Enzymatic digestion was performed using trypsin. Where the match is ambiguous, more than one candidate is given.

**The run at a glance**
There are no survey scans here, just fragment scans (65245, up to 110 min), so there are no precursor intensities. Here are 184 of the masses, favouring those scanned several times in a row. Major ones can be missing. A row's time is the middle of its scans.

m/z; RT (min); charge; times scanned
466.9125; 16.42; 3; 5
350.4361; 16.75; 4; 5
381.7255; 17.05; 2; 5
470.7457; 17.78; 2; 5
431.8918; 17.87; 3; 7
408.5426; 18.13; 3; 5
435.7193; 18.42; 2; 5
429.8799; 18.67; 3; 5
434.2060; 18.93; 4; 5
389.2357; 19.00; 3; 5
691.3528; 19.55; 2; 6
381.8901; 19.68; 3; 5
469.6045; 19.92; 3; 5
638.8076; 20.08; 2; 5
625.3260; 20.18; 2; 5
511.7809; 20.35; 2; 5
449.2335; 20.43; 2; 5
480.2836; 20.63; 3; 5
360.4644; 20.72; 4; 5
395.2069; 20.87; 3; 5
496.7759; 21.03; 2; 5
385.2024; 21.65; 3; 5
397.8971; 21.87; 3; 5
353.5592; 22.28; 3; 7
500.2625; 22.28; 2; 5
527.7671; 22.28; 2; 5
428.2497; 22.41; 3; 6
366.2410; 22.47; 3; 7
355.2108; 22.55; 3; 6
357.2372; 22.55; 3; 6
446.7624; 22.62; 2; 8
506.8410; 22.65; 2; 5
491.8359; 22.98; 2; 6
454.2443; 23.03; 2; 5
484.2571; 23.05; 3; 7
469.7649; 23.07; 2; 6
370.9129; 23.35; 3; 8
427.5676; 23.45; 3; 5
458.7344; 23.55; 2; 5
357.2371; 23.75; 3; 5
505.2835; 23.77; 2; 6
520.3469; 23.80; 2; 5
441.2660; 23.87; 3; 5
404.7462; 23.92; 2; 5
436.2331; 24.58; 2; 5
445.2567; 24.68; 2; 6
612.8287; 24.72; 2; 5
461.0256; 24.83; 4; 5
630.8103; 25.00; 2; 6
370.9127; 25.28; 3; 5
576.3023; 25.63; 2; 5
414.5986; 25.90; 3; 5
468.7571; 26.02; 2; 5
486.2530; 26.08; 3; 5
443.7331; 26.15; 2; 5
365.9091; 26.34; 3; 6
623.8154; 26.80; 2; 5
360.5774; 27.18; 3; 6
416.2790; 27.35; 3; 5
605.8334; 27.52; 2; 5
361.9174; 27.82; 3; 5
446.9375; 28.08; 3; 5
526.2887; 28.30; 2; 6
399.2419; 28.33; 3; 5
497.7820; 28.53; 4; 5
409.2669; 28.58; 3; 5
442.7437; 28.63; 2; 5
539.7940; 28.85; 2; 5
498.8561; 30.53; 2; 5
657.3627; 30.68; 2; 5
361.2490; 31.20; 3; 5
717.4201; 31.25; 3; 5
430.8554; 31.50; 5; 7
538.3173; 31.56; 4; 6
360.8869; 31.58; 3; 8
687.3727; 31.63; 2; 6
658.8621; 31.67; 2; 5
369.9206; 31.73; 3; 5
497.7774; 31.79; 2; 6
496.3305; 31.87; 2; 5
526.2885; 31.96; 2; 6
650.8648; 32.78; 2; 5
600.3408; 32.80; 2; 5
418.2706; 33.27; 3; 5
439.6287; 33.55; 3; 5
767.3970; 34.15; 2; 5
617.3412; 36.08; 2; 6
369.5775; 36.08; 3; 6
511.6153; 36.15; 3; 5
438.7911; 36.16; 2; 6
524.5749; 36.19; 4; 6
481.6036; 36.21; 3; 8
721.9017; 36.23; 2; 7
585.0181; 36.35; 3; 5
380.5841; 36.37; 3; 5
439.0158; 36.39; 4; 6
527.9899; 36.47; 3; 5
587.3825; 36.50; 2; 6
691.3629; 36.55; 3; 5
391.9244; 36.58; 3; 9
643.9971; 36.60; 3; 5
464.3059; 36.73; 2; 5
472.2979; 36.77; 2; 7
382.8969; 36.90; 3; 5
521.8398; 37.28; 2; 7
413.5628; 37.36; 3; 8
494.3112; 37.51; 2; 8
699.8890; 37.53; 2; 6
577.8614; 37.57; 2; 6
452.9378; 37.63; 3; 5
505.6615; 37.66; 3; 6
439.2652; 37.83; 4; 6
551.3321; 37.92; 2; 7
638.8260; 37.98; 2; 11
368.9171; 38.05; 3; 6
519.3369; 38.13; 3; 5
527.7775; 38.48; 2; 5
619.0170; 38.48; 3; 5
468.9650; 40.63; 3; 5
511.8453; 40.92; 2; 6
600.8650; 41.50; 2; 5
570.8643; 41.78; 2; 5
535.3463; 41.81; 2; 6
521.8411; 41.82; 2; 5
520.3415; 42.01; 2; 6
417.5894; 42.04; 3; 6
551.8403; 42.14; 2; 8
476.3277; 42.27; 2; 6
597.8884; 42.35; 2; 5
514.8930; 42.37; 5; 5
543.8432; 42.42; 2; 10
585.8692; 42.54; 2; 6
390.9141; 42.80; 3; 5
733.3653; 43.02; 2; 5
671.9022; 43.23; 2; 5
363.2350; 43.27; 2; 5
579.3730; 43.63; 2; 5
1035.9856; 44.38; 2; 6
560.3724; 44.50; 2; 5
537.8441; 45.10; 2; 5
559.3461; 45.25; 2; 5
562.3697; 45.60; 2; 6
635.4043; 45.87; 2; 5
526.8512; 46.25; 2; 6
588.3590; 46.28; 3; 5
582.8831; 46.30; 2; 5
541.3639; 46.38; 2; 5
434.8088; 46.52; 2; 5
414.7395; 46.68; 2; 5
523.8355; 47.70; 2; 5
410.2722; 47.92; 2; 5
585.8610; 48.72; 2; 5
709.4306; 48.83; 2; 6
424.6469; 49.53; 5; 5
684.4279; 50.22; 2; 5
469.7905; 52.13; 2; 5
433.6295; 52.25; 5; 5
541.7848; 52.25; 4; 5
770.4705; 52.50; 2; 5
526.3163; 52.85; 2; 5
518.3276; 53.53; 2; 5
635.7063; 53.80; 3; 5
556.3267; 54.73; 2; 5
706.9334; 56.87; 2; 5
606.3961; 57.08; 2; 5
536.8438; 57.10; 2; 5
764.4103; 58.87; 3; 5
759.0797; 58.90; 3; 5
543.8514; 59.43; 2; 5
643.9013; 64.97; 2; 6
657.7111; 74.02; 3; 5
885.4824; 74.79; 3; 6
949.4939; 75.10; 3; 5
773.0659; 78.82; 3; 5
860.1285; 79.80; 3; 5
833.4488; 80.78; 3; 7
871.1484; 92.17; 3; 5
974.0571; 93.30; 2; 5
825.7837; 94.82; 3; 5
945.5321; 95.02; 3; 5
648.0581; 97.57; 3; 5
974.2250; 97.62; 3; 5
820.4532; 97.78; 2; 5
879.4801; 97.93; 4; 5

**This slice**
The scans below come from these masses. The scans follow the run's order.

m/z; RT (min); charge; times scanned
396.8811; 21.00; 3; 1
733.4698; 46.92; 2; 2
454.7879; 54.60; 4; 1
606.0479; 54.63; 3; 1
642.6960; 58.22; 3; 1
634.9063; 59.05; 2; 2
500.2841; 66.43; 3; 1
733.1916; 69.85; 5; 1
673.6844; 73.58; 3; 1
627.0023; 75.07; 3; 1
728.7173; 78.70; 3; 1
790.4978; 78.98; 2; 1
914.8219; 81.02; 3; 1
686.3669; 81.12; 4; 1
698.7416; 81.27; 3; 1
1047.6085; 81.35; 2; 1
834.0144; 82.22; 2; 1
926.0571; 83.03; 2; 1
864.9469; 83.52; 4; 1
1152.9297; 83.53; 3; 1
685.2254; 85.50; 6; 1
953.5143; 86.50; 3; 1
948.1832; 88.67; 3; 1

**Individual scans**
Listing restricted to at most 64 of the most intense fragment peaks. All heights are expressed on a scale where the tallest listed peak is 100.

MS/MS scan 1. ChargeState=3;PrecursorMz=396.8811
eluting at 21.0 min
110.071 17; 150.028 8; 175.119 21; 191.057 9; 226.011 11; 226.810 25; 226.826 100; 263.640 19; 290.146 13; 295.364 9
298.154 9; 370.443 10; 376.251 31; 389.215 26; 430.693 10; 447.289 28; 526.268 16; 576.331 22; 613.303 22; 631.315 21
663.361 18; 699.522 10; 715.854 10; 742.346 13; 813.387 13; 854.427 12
Assignments: 110.071 = immonium H | 175.119 = y1 | 263.640 = y4 2+ | 290.146 = y2 | 298.154 = y5-H2O 2+ | 376.251 = b1 | 389.215 = y3 | 447.289 = b2 | 526.268 = y4 | 576.331 = b3 | 613.303 = y5 | 663.361 = b4 | 742.346 = y6 | 813.387 = y7
Sequences that fit: {"(tmtpro)-AAESHVDR": 0.99}

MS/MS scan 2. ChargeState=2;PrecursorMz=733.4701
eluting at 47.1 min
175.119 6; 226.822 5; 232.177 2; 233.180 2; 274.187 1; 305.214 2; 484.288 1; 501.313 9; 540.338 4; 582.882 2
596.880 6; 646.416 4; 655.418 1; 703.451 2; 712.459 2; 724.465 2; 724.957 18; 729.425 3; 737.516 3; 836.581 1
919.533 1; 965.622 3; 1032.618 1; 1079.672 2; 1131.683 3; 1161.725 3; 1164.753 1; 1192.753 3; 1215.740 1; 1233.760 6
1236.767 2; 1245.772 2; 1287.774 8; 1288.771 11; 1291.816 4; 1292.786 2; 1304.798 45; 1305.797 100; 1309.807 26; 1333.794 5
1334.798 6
Assignments: 175.119 = y1 | 274.187 = y2 | 305.214 = whole tag | 484.288 = y4-NH3 | 501.313 = y4 | 540.338 = b4 2+ | 596.880 = b5 2+ | 646.416 = b6 2+ | 724.465 = precursor-H2O 2+ | 724.957 = precursor-NH3 2+ | 729.425 = y6 | 737.516 = b1 | 836.581 = b2 | 965.622 = b3 | 1079.672 = b4 | 1164.753 = a5 | 1192.753 = b5 | 1291.816 = b6
Sequences that fit: {"(tmtpro)-K(tmtpro)VENIVR": 0.99}

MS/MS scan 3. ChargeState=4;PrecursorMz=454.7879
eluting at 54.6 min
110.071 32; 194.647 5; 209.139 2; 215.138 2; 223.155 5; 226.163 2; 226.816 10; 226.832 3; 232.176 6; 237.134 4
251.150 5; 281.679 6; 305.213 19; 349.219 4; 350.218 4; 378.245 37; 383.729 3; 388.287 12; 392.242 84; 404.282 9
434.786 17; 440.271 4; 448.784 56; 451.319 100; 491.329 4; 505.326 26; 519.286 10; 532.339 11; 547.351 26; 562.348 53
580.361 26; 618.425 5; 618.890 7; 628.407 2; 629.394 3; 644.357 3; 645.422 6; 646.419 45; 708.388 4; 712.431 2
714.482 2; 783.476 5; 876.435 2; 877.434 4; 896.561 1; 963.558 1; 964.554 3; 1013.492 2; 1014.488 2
Assignments: 110.071 = immonium H | 209.139 = int(VH-CO) | 223.155 = int(HI-CO) | 226.163 = y1 2+ | 237.134 = int(VH) | 251.150 = int(HI) | 281.679 = y2-H2O 2+ | 305.213 = whole tag | 350.218 = int(VHI) | 383.729 = b4-NH3 2+ | 392.242 = b4 2+ | 440.271 = b5-NH3 2+ | 448.784 = b5 2+ | 451.319 = y1 | 505.326 = b6 2+ | 547.351 = b2 | 562.348 = b7 2+ | 580.361 = y2 | 618.425 = a3 | 618.890 = b8 2+ | 628.407 = b3-H2O | 629.394 = b3-NH3 | 646.419 = b3 | 783.476 = b4 | 896.561 = b5
Sequences that fit: {"NK(tmtpro)VHIINLEK(tmtpro)": 0.99}

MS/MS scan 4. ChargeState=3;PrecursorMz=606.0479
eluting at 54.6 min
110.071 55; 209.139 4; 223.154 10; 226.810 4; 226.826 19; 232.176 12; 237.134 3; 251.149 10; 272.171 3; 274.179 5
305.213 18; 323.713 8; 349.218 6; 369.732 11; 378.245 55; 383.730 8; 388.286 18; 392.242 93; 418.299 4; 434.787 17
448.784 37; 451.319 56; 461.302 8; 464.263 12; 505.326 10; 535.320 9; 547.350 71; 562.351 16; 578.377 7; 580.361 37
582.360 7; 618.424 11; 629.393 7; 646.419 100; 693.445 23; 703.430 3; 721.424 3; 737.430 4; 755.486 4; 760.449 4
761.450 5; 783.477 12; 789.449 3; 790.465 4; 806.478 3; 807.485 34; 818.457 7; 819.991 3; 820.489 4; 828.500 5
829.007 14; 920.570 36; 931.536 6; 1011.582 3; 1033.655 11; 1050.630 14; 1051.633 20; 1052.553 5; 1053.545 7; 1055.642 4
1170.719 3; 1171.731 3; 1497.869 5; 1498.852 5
The same neutral mass as scan 3, at another charge and at about the same time. Shared peaks include that scan's b3, b4, b4 2+, b5 2+, b6 2+, b7 2+, y1 and y2.
Assignments: 110.071 = immonium H | 209.139 = int(VH-CO) | 223.154 = int(HI-CO) | 237.134 = int(VH) | 251.149 = int(HI) | 274.179 = b2 2+ | 305.213 = whole tag | 323.713 = b3 2+ | 383.730 = b4-NH3 2+ | 392.242 = b4 2+ | 448.784 = b5 2+ | 451.319 = y1 | 505.326 = b6 2+ | 547.350 = b2 | 562.351 = b7 2+ | 580.361 = y2 | 618.424 = a3 | 629.393 = b3-NH3 | 646.419 = b3 | 693.445 = y3 | 755.486 = a4 | 783.477 = b4 | 790.465 = y4-NH3 | 807.485 = y4 | 920.570 = y5 | 1033.655 = y6 | 1170.719 = y7 | 1171.731 = y7 isotope
Sequences that fit: {"NK(tmtpro)VHIINLEK(tmtpro)": 0.99}

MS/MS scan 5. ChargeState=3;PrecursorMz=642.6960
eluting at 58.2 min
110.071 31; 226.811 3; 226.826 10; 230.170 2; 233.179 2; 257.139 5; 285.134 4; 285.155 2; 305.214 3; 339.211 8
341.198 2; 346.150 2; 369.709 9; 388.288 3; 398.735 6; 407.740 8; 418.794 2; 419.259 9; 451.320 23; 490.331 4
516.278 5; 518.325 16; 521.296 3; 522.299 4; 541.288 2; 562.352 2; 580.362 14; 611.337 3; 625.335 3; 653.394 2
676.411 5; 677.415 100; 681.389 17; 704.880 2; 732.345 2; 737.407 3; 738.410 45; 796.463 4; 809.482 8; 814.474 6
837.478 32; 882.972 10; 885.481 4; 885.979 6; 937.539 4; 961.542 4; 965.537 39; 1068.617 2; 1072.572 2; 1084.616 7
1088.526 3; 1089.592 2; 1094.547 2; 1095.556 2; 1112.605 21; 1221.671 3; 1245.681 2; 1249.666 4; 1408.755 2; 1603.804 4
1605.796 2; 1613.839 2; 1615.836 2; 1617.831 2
Assignments: 110.071 = immonium H | 257.139 = int(FH-CO) | 285.134 = int(FH) | 285.155 = int(GVQ) | 305.214 = whole tag | 339.211 = y3 2+ | 398.735 = y4-H2O 2+ | 407.740 = y4 2+ | 419.259 = b1 | 451.320 = y1 | 490.331 = a2 | 518.325 = b2 | 562.352 = y2-H2O | 580.362 = y2 | 625.335 = b8 2+ | 653.394 = a3 | 677.415 = y3 | 681.389 = b3 | 704.880 = y9 2+ | 738.410 = b4 | 796.463 = y4-H2O | 809.482 = a5 | 814.474 = y4 | 837.478 = b5 | 937.539 = a6 | 961.542 = y5 | 965.537 = b6 | 1072.572 = y6-NH3 | 1084.616 = a7 | 1089.592 = y6 | 1112.605 = b7 | 1221.671 = a8 | 1245.681 = y8 | 1249.666 = b8 | 1408.755 = y9
Sequences that fit: {"(tmtpro)-NVYGVQFHPEK(tmtpro)": 0.99}

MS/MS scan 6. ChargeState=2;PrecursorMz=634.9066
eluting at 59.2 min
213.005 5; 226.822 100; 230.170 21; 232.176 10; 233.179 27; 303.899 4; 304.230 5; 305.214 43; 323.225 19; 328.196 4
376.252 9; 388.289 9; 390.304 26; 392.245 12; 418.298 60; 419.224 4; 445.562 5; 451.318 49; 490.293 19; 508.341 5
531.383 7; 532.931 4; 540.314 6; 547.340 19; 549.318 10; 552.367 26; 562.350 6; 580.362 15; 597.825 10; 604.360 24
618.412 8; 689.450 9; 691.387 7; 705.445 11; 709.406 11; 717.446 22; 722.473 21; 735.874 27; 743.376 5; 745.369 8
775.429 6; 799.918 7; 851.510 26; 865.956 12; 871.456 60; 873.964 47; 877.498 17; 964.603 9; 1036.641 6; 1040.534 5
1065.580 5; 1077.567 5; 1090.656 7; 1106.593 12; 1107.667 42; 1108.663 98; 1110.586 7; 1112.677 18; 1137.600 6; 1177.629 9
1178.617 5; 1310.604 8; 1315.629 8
Assignments: nothing assigned
Sequences that fit: unassigned

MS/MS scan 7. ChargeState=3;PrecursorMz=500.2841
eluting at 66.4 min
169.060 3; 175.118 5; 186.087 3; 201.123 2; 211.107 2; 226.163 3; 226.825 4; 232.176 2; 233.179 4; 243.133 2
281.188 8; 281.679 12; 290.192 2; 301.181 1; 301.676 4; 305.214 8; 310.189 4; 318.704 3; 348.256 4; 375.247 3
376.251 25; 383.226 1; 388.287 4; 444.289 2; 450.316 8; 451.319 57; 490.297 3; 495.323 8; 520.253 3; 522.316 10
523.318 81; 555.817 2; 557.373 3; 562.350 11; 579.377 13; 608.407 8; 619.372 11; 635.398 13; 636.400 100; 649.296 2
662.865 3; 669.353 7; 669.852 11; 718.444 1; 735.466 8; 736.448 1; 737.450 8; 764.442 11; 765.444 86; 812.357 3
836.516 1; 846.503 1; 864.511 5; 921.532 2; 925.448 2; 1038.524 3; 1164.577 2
Assignments: 175.118 = y1 | 305.214 = whole tag | 490.297 = b5 2+ | 520.253 = y4 | 555.817 = b6 2+ | 557.373 = b2-NH3 | 649.296 = y5 | 662.865 = b8 2+ | 812.357 = y6 | 925.448 = y7 | 1038.524 = y8
Sequences that fit: {"(tmtpro)-RLLYEMVDR": 0.90}
Likely co-fragmented peptide: (tmtpro)-AFIEVGQK(tmtpro), charge 3, m/z 500.64; its peaks: 451.319 = y1 | 523.318 = b2 | 579.377 = y2 | 636.400 = b3 | 735.466 = y4 | 765.444 = b4 | 864.511 = b5 | 921.532 = b6

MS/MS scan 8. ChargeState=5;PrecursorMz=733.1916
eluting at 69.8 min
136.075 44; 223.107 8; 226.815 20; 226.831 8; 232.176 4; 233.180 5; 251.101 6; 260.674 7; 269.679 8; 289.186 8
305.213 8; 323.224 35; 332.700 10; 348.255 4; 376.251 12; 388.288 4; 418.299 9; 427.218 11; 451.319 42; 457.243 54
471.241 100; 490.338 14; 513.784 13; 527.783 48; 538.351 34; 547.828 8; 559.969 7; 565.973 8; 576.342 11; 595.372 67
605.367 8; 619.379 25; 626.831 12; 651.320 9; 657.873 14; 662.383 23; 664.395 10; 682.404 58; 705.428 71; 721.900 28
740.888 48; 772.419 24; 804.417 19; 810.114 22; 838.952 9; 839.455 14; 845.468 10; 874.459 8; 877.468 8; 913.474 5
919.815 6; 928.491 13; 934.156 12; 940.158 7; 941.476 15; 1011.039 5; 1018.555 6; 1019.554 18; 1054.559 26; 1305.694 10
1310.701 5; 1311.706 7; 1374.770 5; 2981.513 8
Assignments: nothing assigned
Sequences that fit: unknown

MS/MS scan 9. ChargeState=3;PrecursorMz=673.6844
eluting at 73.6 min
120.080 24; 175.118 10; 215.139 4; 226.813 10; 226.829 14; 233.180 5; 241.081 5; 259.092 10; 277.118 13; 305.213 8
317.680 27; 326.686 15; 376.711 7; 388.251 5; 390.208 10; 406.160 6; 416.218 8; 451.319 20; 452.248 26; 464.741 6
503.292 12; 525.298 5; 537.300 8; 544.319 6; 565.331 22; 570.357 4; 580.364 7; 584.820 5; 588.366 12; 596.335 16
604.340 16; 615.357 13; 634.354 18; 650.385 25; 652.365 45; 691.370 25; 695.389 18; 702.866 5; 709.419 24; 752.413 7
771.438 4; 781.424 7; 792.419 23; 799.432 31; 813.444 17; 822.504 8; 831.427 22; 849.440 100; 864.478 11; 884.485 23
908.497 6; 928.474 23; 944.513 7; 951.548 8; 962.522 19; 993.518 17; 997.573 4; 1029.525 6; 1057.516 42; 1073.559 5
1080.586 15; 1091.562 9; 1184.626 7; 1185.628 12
Assignments: 120.080 = immonium F | 175.118 = y1 | 215.139 = int(TL) | 241.081 = int(EE-H2O) | 259.092 = int(EE) | 277.118 = int(FE) | 305.213 = whole tag | 390.208 = y3 | 406.160 = int(FEE) | 416.218 = y8-H2O 2+ | 452.248 = b1 | 503.292 = y4 | 565.331 = b2 | 588.366 = b3-CH4SO | 604.340 = y5 | 634.354 = b3-H2O | 652.365 = b3 | 691.370 = y6 | 771.438 = a4 | 781.424 = b4-H2O | 792.419 = y7 | 799.432 = b4 | 831.427 = y8-H2O | 849.440 = y8 | 864.478 = b5-CH4SO | 928.474 = b5 | 944.513 = y9-H2O | 962.522 = y9 | 993.518 = b6-CH4SO | 1029.525 = a6 | 1057.516 = b6 | 1073.559 = y10-H2O | 1091.562 = y10
Sequences that fit: {"(tmtpro)-M(ox)LSFEEIGTSTLQSR": 0.99}
Likely co-fragmented peptide: (tmtpro)-TMLYAINGGVDEK(tmtpro), charge 3, m/z 673.71; its peaks: 451.319 = y1 | 537.300 = b2 | 580.364 = y2 | 650.385 = b3 | 695.389 = y3 | 813.444 = b4 | 884.485 = b5 | 908.497 = y6 | 997.573 = b6

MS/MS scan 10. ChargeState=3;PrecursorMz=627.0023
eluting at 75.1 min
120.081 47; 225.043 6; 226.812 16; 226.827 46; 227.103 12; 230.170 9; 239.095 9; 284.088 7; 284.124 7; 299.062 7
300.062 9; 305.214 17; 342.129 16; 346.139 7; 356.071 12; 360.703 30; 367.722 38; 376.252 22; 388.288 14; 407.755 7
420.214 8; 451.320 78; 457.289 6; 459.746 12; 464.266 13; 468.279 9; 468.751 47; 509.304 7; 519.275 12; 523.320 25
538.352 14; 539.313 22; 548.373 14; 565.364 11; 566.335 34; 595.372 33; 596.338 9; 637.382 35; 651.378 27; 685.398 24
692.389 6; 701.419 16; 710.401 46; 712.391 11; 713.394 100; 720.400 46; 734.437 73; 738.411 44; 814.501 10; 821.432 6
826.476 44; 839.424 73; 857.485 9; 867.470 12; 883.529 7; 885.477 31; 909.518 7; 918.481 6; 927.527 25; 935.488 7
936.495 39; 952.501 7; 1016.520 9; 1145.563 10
Assignments: 120.081 = immonium F | 284.124 = int(PAD) | 305.214 = whole tag | 367.722 = y4 2+ | 376.252 = b1 | 451.320 = y1 | 523.320 = b2 | 637.382 = y3 | 651.378 = b3 | 720.400 = b4-H2O | 734.437 = y4 | 738.411 = b4 | 857.485 = a5 | 867.470 = b5-H2O | 885.477 = b5 | 1016.520 = b6 | 1145.563 = b7
Sequences that fit: {"(tmtpro)-AFQSFMEPADK(tmtpro)": 0.99}

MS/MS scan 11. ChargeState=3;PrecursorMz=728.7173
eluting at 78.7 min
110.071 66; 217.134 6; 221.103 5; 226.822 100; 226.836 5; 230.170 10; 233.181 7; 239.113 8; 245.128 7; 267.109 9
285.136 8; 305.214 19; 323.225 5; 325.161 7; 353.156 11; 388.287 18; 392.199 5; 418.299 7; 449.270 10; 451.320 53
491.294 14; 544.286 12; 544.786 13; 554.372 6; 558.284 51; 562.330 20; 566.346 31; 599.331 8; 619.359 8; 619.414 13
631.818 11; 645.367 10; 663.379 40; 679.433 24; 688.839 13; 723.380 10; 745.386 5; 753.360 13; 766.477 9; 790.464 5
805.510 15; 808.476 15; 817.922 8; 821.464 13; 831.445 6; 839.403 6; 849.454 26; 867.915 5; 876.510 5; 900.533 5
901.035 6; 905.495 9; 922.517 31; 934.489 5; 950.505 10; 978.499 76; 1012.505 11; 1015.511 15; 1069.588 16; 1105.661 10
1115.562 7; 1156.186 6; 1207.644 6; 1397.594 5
Assignments: 110.071 = immonium H | 239.113 = int(EH-CO) | 267.109 = int(EH) | 285.136 = int(HF) | 305.214 = whole tag | 451.320 = y1 | 491.294 = b1 | 558.284 = b6 2+ | 562.330 = b2 | 566.346 = y2 | 631.818 = b7 2+ | 645.367 = b3-H2O | 663.379 = b3 | 679.433 = y3 | 688.839 = b8 2+ | 753.360 = b9 2+ | 790.464 = y4-H2O | 808.476 = y4 | 821.464 = a4 | 831.445 = b4-H2O | 849.454 = b4 | 905.495 = y5-NH3 | 922.517 = y5 | 950.505 = a5 | 978.499 = b5 | 1069.588 = y6 | 1115.562 = b6
Sequences that fit: {"(tmtpro)-WATWEHFNELDK(tmtpro)": 0.99}

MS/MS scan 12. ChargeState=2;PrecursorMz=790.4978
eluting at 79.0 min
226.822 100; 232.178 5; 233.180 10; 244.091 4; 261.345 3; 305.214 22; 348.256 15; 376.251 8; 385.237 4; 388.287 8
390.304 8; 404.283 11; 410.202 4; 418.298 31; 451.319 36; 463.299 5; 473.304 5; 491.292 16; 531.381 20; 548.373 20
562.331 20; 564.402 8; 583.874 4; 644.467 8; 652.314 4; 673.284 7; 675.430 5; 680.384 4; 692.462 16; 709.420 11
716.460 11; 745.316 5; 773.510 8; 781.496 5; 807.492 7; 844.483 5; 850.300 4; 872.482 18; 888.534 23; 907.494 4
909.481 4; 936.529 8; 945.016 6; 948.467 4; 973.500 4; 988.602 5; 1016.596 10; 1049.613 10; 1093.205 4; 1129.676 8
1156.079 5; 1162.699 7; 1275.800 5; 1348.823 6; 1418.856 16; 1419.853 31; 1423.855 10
Assignments: 305.214 = whole tag | 390.304 = a1 | 418.298 = b1 | 451.319 = y1 | 531.381 = b2 | 564.402 = y2 | 644.467 = b3 | 675.430 = y3-NH3 | 692.462 = y3 | 773.510 = b4 | 781.496 = precursor-H2O 2+ | 807.492 = y4 | 888.534 = b5 | 936.529 = y5 | 988.602 = a6 | 1016.596 = b6 | 1049.613 = y6 | 1129.676 = b7 | 1162.699 = y7
Sequences that fit: {"(tmtpro)-LLLEDQLK(tmtpro)": 0.99}

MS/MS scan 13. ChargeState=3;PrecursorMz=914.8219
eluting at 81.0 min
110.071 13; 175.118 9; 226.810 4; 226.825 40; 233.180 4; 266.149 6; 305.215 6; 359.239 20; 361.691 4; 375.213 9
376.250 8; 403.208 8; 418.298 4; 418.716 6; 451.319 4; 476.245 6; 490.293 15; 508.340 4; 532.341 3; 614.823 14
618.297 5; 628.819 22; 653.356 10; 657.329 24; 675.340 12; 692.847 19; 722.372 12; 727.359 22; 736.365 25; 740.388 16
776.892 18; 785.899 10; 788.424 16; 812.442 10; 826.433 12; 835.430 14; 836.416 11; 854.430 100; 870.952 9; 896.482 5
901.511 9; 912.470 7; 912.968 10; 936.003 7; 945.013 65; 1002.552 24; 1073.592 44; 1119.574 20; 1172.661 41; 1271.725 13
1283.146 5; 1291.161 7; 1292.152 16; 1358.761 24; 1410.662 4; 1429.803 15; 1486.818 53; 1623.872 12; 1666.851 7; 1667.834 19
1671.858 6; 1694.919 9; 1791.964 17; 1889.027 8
Assignments: 110.071 = immonium H | 175.118 = y1 | 266.149 = int(PPA) | 305.215 = whole tag | 359.239 = y3 | 376.250 = b1 | 403.208 = int(PPAH) | 490.293 = b2 | 628.819 = b9 2+ | 653.356 = b3 | 657.329 = b10 2+ | 675.340 = y6 | 692.847 = b11 2+ | 722.372 = b4-H2O | 727.359 = b12-H2O 2+ | 736.365 = b12 2+ | 740.388 = b4 | 776.892 = b13-H2O 2+ | 785.899 = b13 2+ | 788.424 = y7 | 812.442 = y16 2+ | 826.433 = b14-H2O 2+ | 835.430 = b14 2+ | 836.416 = b5-H2O | 854.430 = b5 | 870.952 = b15 2+ | 896.482 = y18 2+ | 901.511 = y8 | 912.470 = b16-H2O 2+ | 912.968 = b16-NH3 2+ | 936.003 = y19-H2O 2+ | 945.013 = y19 2+ | 1002.552 = y9 | 1073.592 = y10 | 1119.574 = b8 | 1172.661 = y11 | 1271.725 = y12 | 1358.761 = y13 | 1429.803 = y14 | 1486.818 = y15 | 1623.872 = y16 | 1694.919 = y17 | 1791.964 = y18 | 1889.027 = y19
Sequences that fit: {"(tmtpro)-ANYSNPPAHGASVVATILSNDALR": 0.99}

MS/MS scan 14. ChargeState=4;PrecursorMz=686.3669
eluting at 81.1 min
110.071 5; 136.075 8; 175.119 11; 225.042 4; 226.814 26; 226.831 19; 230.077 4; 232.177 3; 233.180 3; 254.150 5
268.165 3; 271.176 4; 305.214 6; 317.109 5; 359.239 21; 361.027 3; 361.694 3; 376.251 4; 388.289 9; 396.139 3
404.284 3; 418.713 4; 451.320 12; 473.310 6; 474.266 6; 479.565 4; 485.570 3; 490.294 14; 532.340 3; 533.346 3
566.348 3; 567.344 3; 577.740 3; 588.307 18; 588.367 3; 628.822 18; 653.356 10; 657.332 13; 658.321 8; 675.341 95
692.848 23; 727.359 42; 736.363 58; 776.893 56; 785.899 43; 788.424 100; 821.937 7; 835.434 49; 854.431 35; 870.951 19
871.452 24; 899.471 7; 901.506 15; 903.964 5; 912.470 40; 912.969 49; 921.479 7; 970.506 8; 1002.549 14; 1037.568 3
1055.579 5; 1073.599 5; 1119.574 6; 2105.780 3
Same neutral mass as scan 13, at another charge and at about the same time. Shared peaks include scan 13's b15 2+, y1, y3, y6, y7, y8, y9 and y10.
Assignments: 110.071 = immonium H | 136.075 = immonium Y | 175.119 = y1 | 230.077 = int(ND) | 271.176 = y2-NH3 | 305.214 = whole tag | 317.109 = int(SND) | 359.239 = y3 | 376.251 = b1 | 474.266 = y4 | 490.294 = b2 | 588.307 = y5 | 628.822 = b9 2+ | 653.356 = b3 | 657.332 = b10 2+ | 675.341 = y6 | 692.848 = b11 2+ | 727.359 = b12-H2O 2+ | 736.363 = b12 2+ | 776.893 = b13-H2O 2+ | 785.899 = b13 2+ | 788.424 = y7 | 835.434 = b14 2+ | 854.431 = b5 | 870.951 = b15 2+ | 871.452 = b15 2+ isotope | 901.506 = y8 | 912.470 = b16-H2O 2+ | 912.969 = b16-NH3 2+ | 921.479 = b16 2+ | 1002.549 = y9 | 1055.579 = y10-H2O | 1073.599 = y10 | 1119.574 = b8
Sequences that fit: {"(tmtpro)-ANYSNPPAHGASVVATILSNDALR": 0.99}

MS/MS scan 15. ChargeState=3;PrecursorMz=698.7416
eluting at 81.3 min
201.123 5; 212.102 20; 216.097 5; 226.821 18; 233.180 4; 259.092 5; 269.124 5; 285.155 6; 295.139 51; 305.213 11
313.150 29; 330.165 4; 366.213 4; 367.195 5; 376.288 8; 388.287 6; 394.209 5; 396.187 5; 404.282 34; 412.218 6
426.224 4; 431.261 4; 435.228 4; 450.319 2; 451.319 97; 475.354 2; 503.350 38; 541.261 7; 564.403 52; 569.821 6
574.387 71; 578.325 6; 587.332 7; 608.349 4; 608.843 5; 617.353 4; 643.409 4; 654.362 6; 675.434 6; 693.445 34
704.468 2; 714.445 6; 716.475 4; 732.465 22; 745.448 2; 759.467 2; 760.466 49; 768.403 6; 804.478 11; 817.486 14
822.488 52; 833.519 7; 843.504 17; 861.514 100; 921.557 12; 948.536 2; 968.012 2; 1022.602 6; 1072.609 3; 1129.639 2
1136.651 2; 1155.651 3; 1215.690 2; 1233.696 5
Assignments: 201.123 = int(TV) | 212.102 = int(PN) | 216.097 = int(NT) | 259.092 = int(EE) | 295.139 = int(TPN-H2O) | 305.213 = whole tag | 313.150 = int(TPN) | 330.165 = int(TVE) | 376.288 = a1 | 404.282 = b1 | 412.218 = int(PNTV) | 451.319 = y1 | 475.354 = a2 | 503.350 = b2 | 541.261 = int(PNTVE) | 564.403 = y2 | 574.387 = b3 | 608.349 = y8-H2O 2+ | 608.843 = y8-NH3 2+ | 617.353 = y8 2+ | 675.434 = y3-H2O | 693.445 = y3 | 760.466 = b4 | 804.478 = y4-H2O | 822.488 = y4 | 833.519 = a5 | 843.504 = b5-H2O | 861.514 = b5 | 921.557 = y5 | 1022.602 = y6 | 1072.609 = b7 | 1136.651 = y7 | 1155.651 = b8-H2O | 1215.690 = y8-H2O | 1233.696 = y8
Sequences that fit: {"(tmtpro)-VVAWTPNTVEELK(tmtpro)": 0.99}

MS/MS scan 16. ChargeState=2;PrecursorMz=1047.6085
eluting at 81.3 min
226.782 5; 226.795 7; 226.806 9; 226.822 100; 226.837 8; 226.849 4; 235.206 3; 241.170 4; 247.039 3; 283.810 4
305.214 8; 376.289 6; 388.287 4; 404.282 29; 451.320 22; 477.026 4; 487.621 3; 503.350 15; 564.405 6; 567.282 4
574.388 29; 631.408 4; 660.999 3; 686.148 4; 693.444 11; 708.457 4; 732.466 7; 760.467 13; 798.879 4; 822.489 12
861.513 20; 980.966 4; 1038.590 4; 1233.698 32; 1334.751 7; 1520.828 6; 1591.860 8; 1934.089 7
The same neutral mass as scan 15, at another charge and at about the same time. The peaks in common include scan 15's b3, b4, b5, y1, y2, y3, y4 and y8.
Assignments: 305.214 = whole tag | 376.289 = a1 | 404.282 = b1 | 451.320 = y1 | 503.350 = b2 | 564.405 = y2 | 574.388 = b3 | 693.444 = y3 | 760.467 = b4 | 822.489 = y4 | 861.513 = b5 | 1038.590 = precursor-H2O 2+ | 1233.698 = y8 | 1334.751 = y9 | 1520.828 = y10 | 1591.860 = y11
Sequences that fit: {"(tmtpro)-VVAWTPNTVEELK(tmtpro)": 0.99}

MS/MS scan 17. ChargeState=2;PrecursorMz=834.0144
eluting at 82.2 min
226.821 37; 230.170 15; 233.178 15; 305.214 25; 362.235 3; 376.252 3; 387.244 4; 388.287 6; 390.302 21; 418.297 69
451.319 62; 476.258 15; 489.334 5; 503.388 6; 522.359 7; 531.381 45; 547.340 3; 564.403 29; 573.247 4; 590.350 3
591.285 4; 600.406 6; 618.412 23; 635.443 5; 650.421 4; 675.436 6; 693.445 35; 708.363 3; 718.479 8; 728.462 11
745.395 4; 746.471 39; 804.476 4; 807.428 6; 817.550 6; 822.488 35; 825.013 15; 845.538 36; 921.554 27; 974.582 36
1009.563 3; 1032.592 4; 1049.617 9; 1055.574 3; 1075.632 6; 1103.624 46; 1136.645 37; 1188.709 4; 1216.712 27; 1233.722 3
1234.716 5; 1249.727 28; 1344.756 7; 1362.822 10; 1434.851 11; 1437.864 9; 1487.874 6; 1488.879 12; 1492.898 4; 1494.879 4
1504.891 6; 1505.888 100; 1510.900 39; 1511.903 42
Assignments: 305.214 = whole tag | 390.302 = a1 | 418.297 = b1 | 451.319 = y1 | 503.388 = a2 | 531.381 = b2 | 564.403 = y2 | 600.406 = b3-H2O | 618.412 = b3 | 675.436 = y3-H2O | 693.445 = y3 | 718.479 = a4 | 728.462 = b4-H2O | 746.471 = b4 | 804.476 = y4-H2O | 817.550 = a5 | 822.488 = y4 | 825.013 = precursor-H2O 2+ | 845.538 = b5 | 921.554 = y5 | 974.582 = b6 | 1032.592 = y6-NH3 | 1049.617 = y6 | 1075.632 = a7 | 1103.624 = b7 | 1136.645 = y7 | 1188.709 = a8 | 1216.712 = b8 | 1249.727 = y8
Sequences that fit: {"(tmtpro)-LLSQVEELK(tmtpro)": 0.99}

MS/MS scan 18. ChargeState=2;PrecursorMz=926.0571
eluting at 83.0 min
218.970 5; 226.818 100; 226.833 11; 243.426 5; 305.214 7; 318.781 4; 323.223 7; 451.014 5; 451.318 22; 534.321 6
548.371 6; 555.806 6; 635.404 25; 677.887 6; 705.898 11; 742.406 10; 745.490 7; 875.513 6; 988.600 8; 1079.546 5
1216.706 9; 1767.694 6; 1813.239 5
Assignments: 305.214 = whole tag | 451.318 = y1 | 534.321 = b2 | 635.404 = y3 | 875.513 = b5 | 988.600 = b6 | 1216.706 = b8
Sequences that fit: {"(tmtpro)-QTVLEIIDPSK(tmtpro)": 0.98}

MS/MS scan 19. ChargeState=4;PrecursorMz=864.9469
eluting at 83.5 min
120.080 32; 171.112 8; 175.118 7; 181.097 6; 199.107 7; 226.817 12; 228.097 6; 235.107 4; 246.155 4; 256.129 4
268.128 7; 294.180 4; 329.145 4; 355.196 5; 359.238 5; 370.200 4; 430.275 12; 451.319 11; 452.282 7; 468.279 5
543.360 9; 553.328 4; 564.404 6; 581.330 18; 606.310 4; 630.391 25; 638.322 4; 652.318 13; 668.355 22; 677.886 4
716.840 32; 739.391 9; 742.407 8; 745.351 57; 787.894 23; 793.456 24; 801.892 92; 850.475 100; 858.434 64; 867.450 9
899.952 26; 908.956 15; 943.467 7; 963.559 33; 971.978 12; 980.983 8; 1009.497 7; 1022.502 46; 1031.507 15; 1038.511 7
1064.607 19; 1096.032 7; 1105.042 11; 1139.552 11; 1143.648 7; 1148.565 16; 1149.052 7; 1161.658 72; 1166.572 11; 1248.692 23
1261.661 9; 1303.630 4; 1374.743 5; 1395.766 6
Assignments: 120.080 = immonium F | 171.112 = int(GI) | 175.118 = y1 | 181.097 = int(PT-H2O) | 199.107 = int(PT) | 235.107 = int(FS) | 246.155 = y2 | 359.238 = y3 | 430.275 = y4 | 452.282 = b1 | 543.360 = y5 | 553.328 = b2 | 581.330 = y11 2+ | 630.391 = y6 | 652.318 = b9 2+ | 668.355 = b3 | 716.840 = b10 2+ | 739.391 = b4 | 745.351 = b11 2+ | 793.456 = y7 | 801.892 = b12 2+ | 850.475 = y8 | 858.434 = b13 2+ | 867.450 = b5 | 899.952 = b14-H2O 2+ | 908.956 = b14 2+ | 943.467 = b15-H2O 2+ | 963.559 = y9 | 971.978 = b16-H2O 2+ | 980.983 = b16 2+ | 1022.502 = b17-H2O 2+ | 1031.507 = b17 2+ | 1038.511 = b7 | 1064.607 = y10 | 1096.032 = b18-H2O 2+ | 1105.042 = b18 2+ | 1139.552 = b19-H2O 2+ | 1143.648 = y11-H2O | 1148.565 = b19 2+ | 1161.658 = y11 | 1166.572 = b8 | 1248.692 = y12 | 1303.630 = b9 | 1395.766 = y13
Sequences that fit: {"(tmtpro)-FTDAQGNQHEGIITSGTFSPTLGYSIALAR": 0.99}

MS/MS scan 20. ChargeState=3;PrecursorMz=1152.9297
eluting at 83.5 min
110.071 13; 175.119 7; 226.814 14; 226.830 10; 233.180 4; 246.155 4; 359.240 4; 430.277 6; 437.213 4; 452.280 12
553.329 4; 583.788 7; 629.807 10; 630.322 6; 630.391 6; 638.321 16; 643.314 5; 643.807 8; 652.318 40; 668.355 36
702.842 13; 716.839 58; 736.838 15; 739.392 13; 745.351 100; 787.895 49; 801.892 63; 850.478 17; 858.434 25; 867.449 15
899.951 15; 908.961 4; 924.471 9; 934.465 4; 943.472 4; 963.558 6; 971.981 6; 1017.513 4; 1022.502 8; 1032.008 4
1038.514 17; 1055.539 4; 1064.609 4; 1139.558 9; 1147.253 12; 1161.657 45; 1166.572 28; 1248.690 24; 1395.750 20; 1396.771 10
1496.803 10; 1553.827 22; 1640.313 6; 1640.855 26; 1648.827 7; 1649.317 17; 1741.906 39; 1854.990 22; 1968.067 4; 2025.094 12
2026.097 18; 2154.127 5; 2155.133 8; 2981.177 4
The same neutral mass as scan 19, in a different charge state and at about the same time. The peaks in common include scan 19's y4, y6, y8, y9, y10, y11, y12 and y13.
Assignments: 110.071 = immonium H | 175.119 = y1 | 246.155 = y2 | 359.240 = y3 | 430.277 = y4 | 437.213 = int(HEGI) | 452.280 = b1 | 553.329 = b2 | 630.391 = y6 | 643.314 = b9-H2O 2+ | 643.807 = b9-NH3 2+ | 652.318 = b9 2+ | 668.355 = b3 | 716.839 = b10 2+ | 736.838 = b11-NH3 2+ | 739.392 = b4 | 745.351 = b11 2+ | 801.892 = b12 2+ | 850.478 = y8 | 858.434 = b13 2+ | 867.449 = b5 | 899.951 = b14-H2O 2+ | 908.961 = b14 2+ | 924.471 = b6 | 943.472 = b15-H2O 2+ | 963.558 = y9 | 971.981 = b16-H2O 2+ | 1022.502 = b17-H2O 2+ | 1038.514 = b7 | 1064.609 = y10 | 1139.558 = b19-H2O 2+ | 1147.253 = precursor-NH3 3+ | 1161.657 = y11 | 1166.572 = b8 | 1248.690 = y12 | 1395.750 = y13 | 1496.803 = y14 | 1553.827 = y15 | 1640.855 = y16 | 1741.906 = y17 | 1854.990 = y18 | 1968.067 = y19 | 2025.094 = y20 | 2026.097 = y20 isotope | 2154.127 = y21 | 2155.133 = y21 isotope
Sequences that fit: {"(tmtpro)-FTDAQGNQHEGIITSGTFSPTLGYSIALAR": 0.99}

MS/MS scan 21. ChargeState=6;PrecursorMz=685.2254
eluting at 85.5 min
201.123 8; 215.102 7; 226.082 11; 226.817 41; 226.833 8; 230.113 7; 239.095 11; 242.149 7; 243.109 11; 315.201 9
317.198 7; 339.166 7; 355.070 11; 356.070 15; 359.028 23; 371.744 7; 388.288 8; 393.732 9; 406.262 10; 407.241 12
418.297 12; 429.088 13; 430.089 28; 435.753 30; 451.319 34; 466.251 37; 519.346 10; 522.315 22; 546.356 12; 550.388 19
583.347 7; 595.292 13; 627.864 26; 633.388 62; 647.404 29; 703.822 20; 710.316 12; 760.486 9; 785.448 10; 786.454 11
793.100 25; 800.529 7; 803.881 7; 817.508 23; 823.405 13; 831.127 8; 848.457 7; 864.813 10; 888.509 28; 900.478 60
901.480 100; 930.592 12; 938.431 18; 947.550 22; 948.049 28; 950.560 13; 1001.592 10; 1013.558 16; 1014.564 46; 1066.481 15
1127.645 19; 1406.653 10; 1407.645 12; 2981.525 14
Assignments: 418.297 = b1 | 451.319 = y1 | 546.356 = b2 | 550.388 = y2 | 647.404 = b3 | 760.486 = b4 | 793.100 = y16 3+ | 800.529 = y4 | 817.508 = b5 | 930.592 = b6
Sequences that fit: {"(tmtpro)-LQTLGLTQGTVVTISAEGEDEQK(tmtpro)AVEHLVK(tmtpro)": 0.90}

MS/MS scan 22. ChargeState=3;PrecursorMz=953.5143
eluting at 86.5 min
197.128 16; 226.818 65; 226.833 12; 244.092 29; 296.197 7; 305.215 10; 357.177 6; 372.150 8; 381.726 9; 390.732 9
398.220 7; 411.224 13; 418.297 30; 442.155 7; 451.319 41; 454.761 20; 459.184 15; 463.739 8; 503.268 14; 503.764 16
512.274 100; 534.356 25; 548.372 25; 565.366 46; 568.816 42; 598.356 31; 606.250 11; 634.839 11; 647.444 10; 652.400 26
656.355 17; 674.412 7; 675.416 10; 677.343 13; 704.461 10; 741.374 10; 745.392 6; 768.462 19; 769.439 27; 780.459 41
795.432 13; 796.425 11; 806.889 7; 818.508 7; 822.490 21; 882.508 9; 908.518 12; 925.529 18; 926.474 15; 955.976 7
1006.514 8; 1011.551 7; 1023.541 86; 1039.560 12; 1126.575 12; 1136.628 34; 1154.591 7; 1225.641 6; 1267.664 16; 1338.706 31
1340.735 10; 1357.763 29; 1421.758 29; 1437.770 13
Assignments: 197.128 = int(VP) | 244.092 = int(QD) | 296.197 = int(VPV) | 305.215 = whole tag | 357.177 = int(QDL) | 372.150 = int(QQD) | 411.224 = int(PVVD) | 418.297 = b1 | 451.319 = y1 | 459.184 = int(SQQD) | 534.356 = y2-CH4SO | 565.366 = b2 | 598.356 = y2 | 647.444 = y3-CH4SO | 652.400 = b3 | 704.461 = y4-CH4SO | 768.462 = y4 | 780.459 = b4 | 818.508 = y5-CH4SO | 882.508 = y5 | 908.518 = b5 | 1006.514 = b6-NH3 | 1011.551 = y6 | 1023.541 = b6 | 1126.575 = y7 | 1136.628 = b7 | 1225.641 = y8 | 1267.664 = b8 | 1338.706 = b9 | 1357.763 = y10-CH4SO | 1421.758 = y10 | 1437.770 = b10
Sequences that fit: {"(tmtpro)-IFSQQDLMAVPVVDENGIM(ox)K(tmtpro)": 0.99}

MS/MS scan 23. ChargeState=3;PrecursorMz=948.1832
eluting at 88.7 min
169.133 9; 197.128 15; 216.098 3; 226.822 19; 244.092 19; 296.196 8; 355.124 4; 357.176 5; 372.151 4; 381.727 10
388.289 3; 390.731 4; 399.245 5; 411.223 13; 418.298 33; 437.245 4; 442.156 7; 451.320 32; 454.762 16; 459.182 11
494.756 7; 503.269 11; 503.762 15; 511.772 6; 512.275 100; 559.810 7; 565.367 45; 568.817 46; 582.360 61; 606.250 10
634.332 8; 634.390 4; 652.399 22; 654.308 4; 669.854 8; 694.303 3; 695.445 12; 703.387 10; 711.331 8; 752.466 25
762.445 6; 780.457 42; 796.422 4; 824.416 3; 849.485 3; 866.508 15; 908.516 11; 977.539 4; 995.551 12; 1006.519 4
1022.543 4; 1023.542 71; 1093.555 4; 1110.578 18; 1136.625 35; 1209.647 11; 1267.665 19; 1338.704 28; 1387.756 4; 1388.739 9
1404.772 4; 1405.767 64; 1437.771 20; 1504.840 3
Compared with scan 22, the neutral mass is about 15.99 Da lighter. The peaks in common include scan 22's b4, b5, b6, b7, b8, b9, b10 and y1. Moved by the same mass: that scan's y2 to 582.360, y4 to 752.466, y5 to 866.508, y6 to 995.551, y7 to 1110.578.
Assignments: 169.133 = int(VP-CO) | 197.128 = int(VP) | 216.098 = int(SQ) | 244.092 = int(QD) | 296.196 = int(VPV) | 357.176 = int(QDL) | 372.151 = int(QQD) | 411.223 = int(PVVD) | 418.298 = b1 | 451.320 = y1 | 459.182 = int(SQQD) | 565.367 = b2 | 582.360 = y2 | 634.390 = b3-H2O | 652.399 = b3 | 654.308 = int(PVVDEN) | 695.445 = y3 | 703.387 = y10 2+ | 752.466 = y4 | 762.445 = b4-H2O | 780.457 = b4 | 849.485 = y5-NH3 | 866.508 = y5 | 908.516 = b5 | 977.539 = y6-H2O | 995.551 = y6 | 1006.519 = b6-NH3 | 1023.542 = b6 | 1093.555 = y7-NH3 | 1110.578 = y7 | 1136.625 = b7 | 1209.647 = y8 | 1267.665 = b8 | 1338.704 = b9 | 1387.756 = y10-H2O | 1388.739 = y10-NH3 | 1405.767 = y10 | 1437.771 = b10 | 1504.840 = y11
Sequences that fit: {"(tmtpro)-IFSQQDLMAVPVVDENGIMK(tmtpro)": 0.99}

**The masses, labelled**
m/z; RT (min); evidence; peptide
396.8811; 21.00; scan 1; (tmtpro)-AAESHVDR
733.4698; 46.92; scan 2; (tmtpro)-K(tmtpro)VENIVR
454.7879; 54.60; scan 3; NK(tmtpro)VHIINLEK(tmtpro)
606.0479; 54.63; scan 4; NK(tmtpro)VHIINLEK(tmtpro)
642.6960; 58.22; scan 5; (tmtpro)-NVYGVQFHPEK(tmtpro)
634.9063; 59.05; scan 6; not assigned
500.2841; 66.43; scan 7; (tmtpro)-RLLYEMVDR
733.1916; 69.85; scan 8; not assigned
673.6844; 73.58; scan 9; (tmtpro)-M(ox)LSFEEIGTSTLQSR
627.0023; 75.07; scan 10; (tmtpro)-AFQSFMEPADK(tmtpro)
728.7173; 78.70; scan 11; (tmtpro)-WATWEHFNELDK(tmtpro)
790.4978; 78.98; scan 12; (tmtpro)-LLLEDQLK(tmtpro)
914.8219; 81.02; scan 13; (tmtpro)-ANYSNPPAHGASVVATILSNDALR
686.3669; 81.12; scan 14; (tmtpro)-ANYSNPPAHGASVVATILSNDALR
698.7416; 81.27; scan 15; (tmtpro)-VVAWTPNTVEELK(tmtpro)
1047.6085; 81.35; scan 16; (tmtpro)-VVAWTPNTVEELK(tmtpro)
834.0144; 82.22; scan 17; (tmtpro)-LLSQVEELK(tmtpro)
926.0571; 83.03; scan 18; (tmtpro)-QTVLEIIDPSK(tmtpro)
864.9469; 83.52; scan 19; (tmtpro)-FTDAQGNQHEGIITSGTFSPTLGYSIALAR
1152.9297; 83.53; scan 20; (tmtpro)-FTDAQGNQHEGIITSGTFSPTLGYSIALAR
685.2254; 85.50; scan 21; (tmtpro)-LQTLGLTQGTVVTISAEGEDEQK(tmtpro)AVEHLVK(tmtpro)
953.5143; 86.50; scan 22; (tmtpro)-IFSQQDLMAVPVVDENGIM(ox)K(tmtpro)
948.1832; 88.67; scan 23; (tmtpro)-IFSQQDLMAVPVVDENGIMK(tmtpro)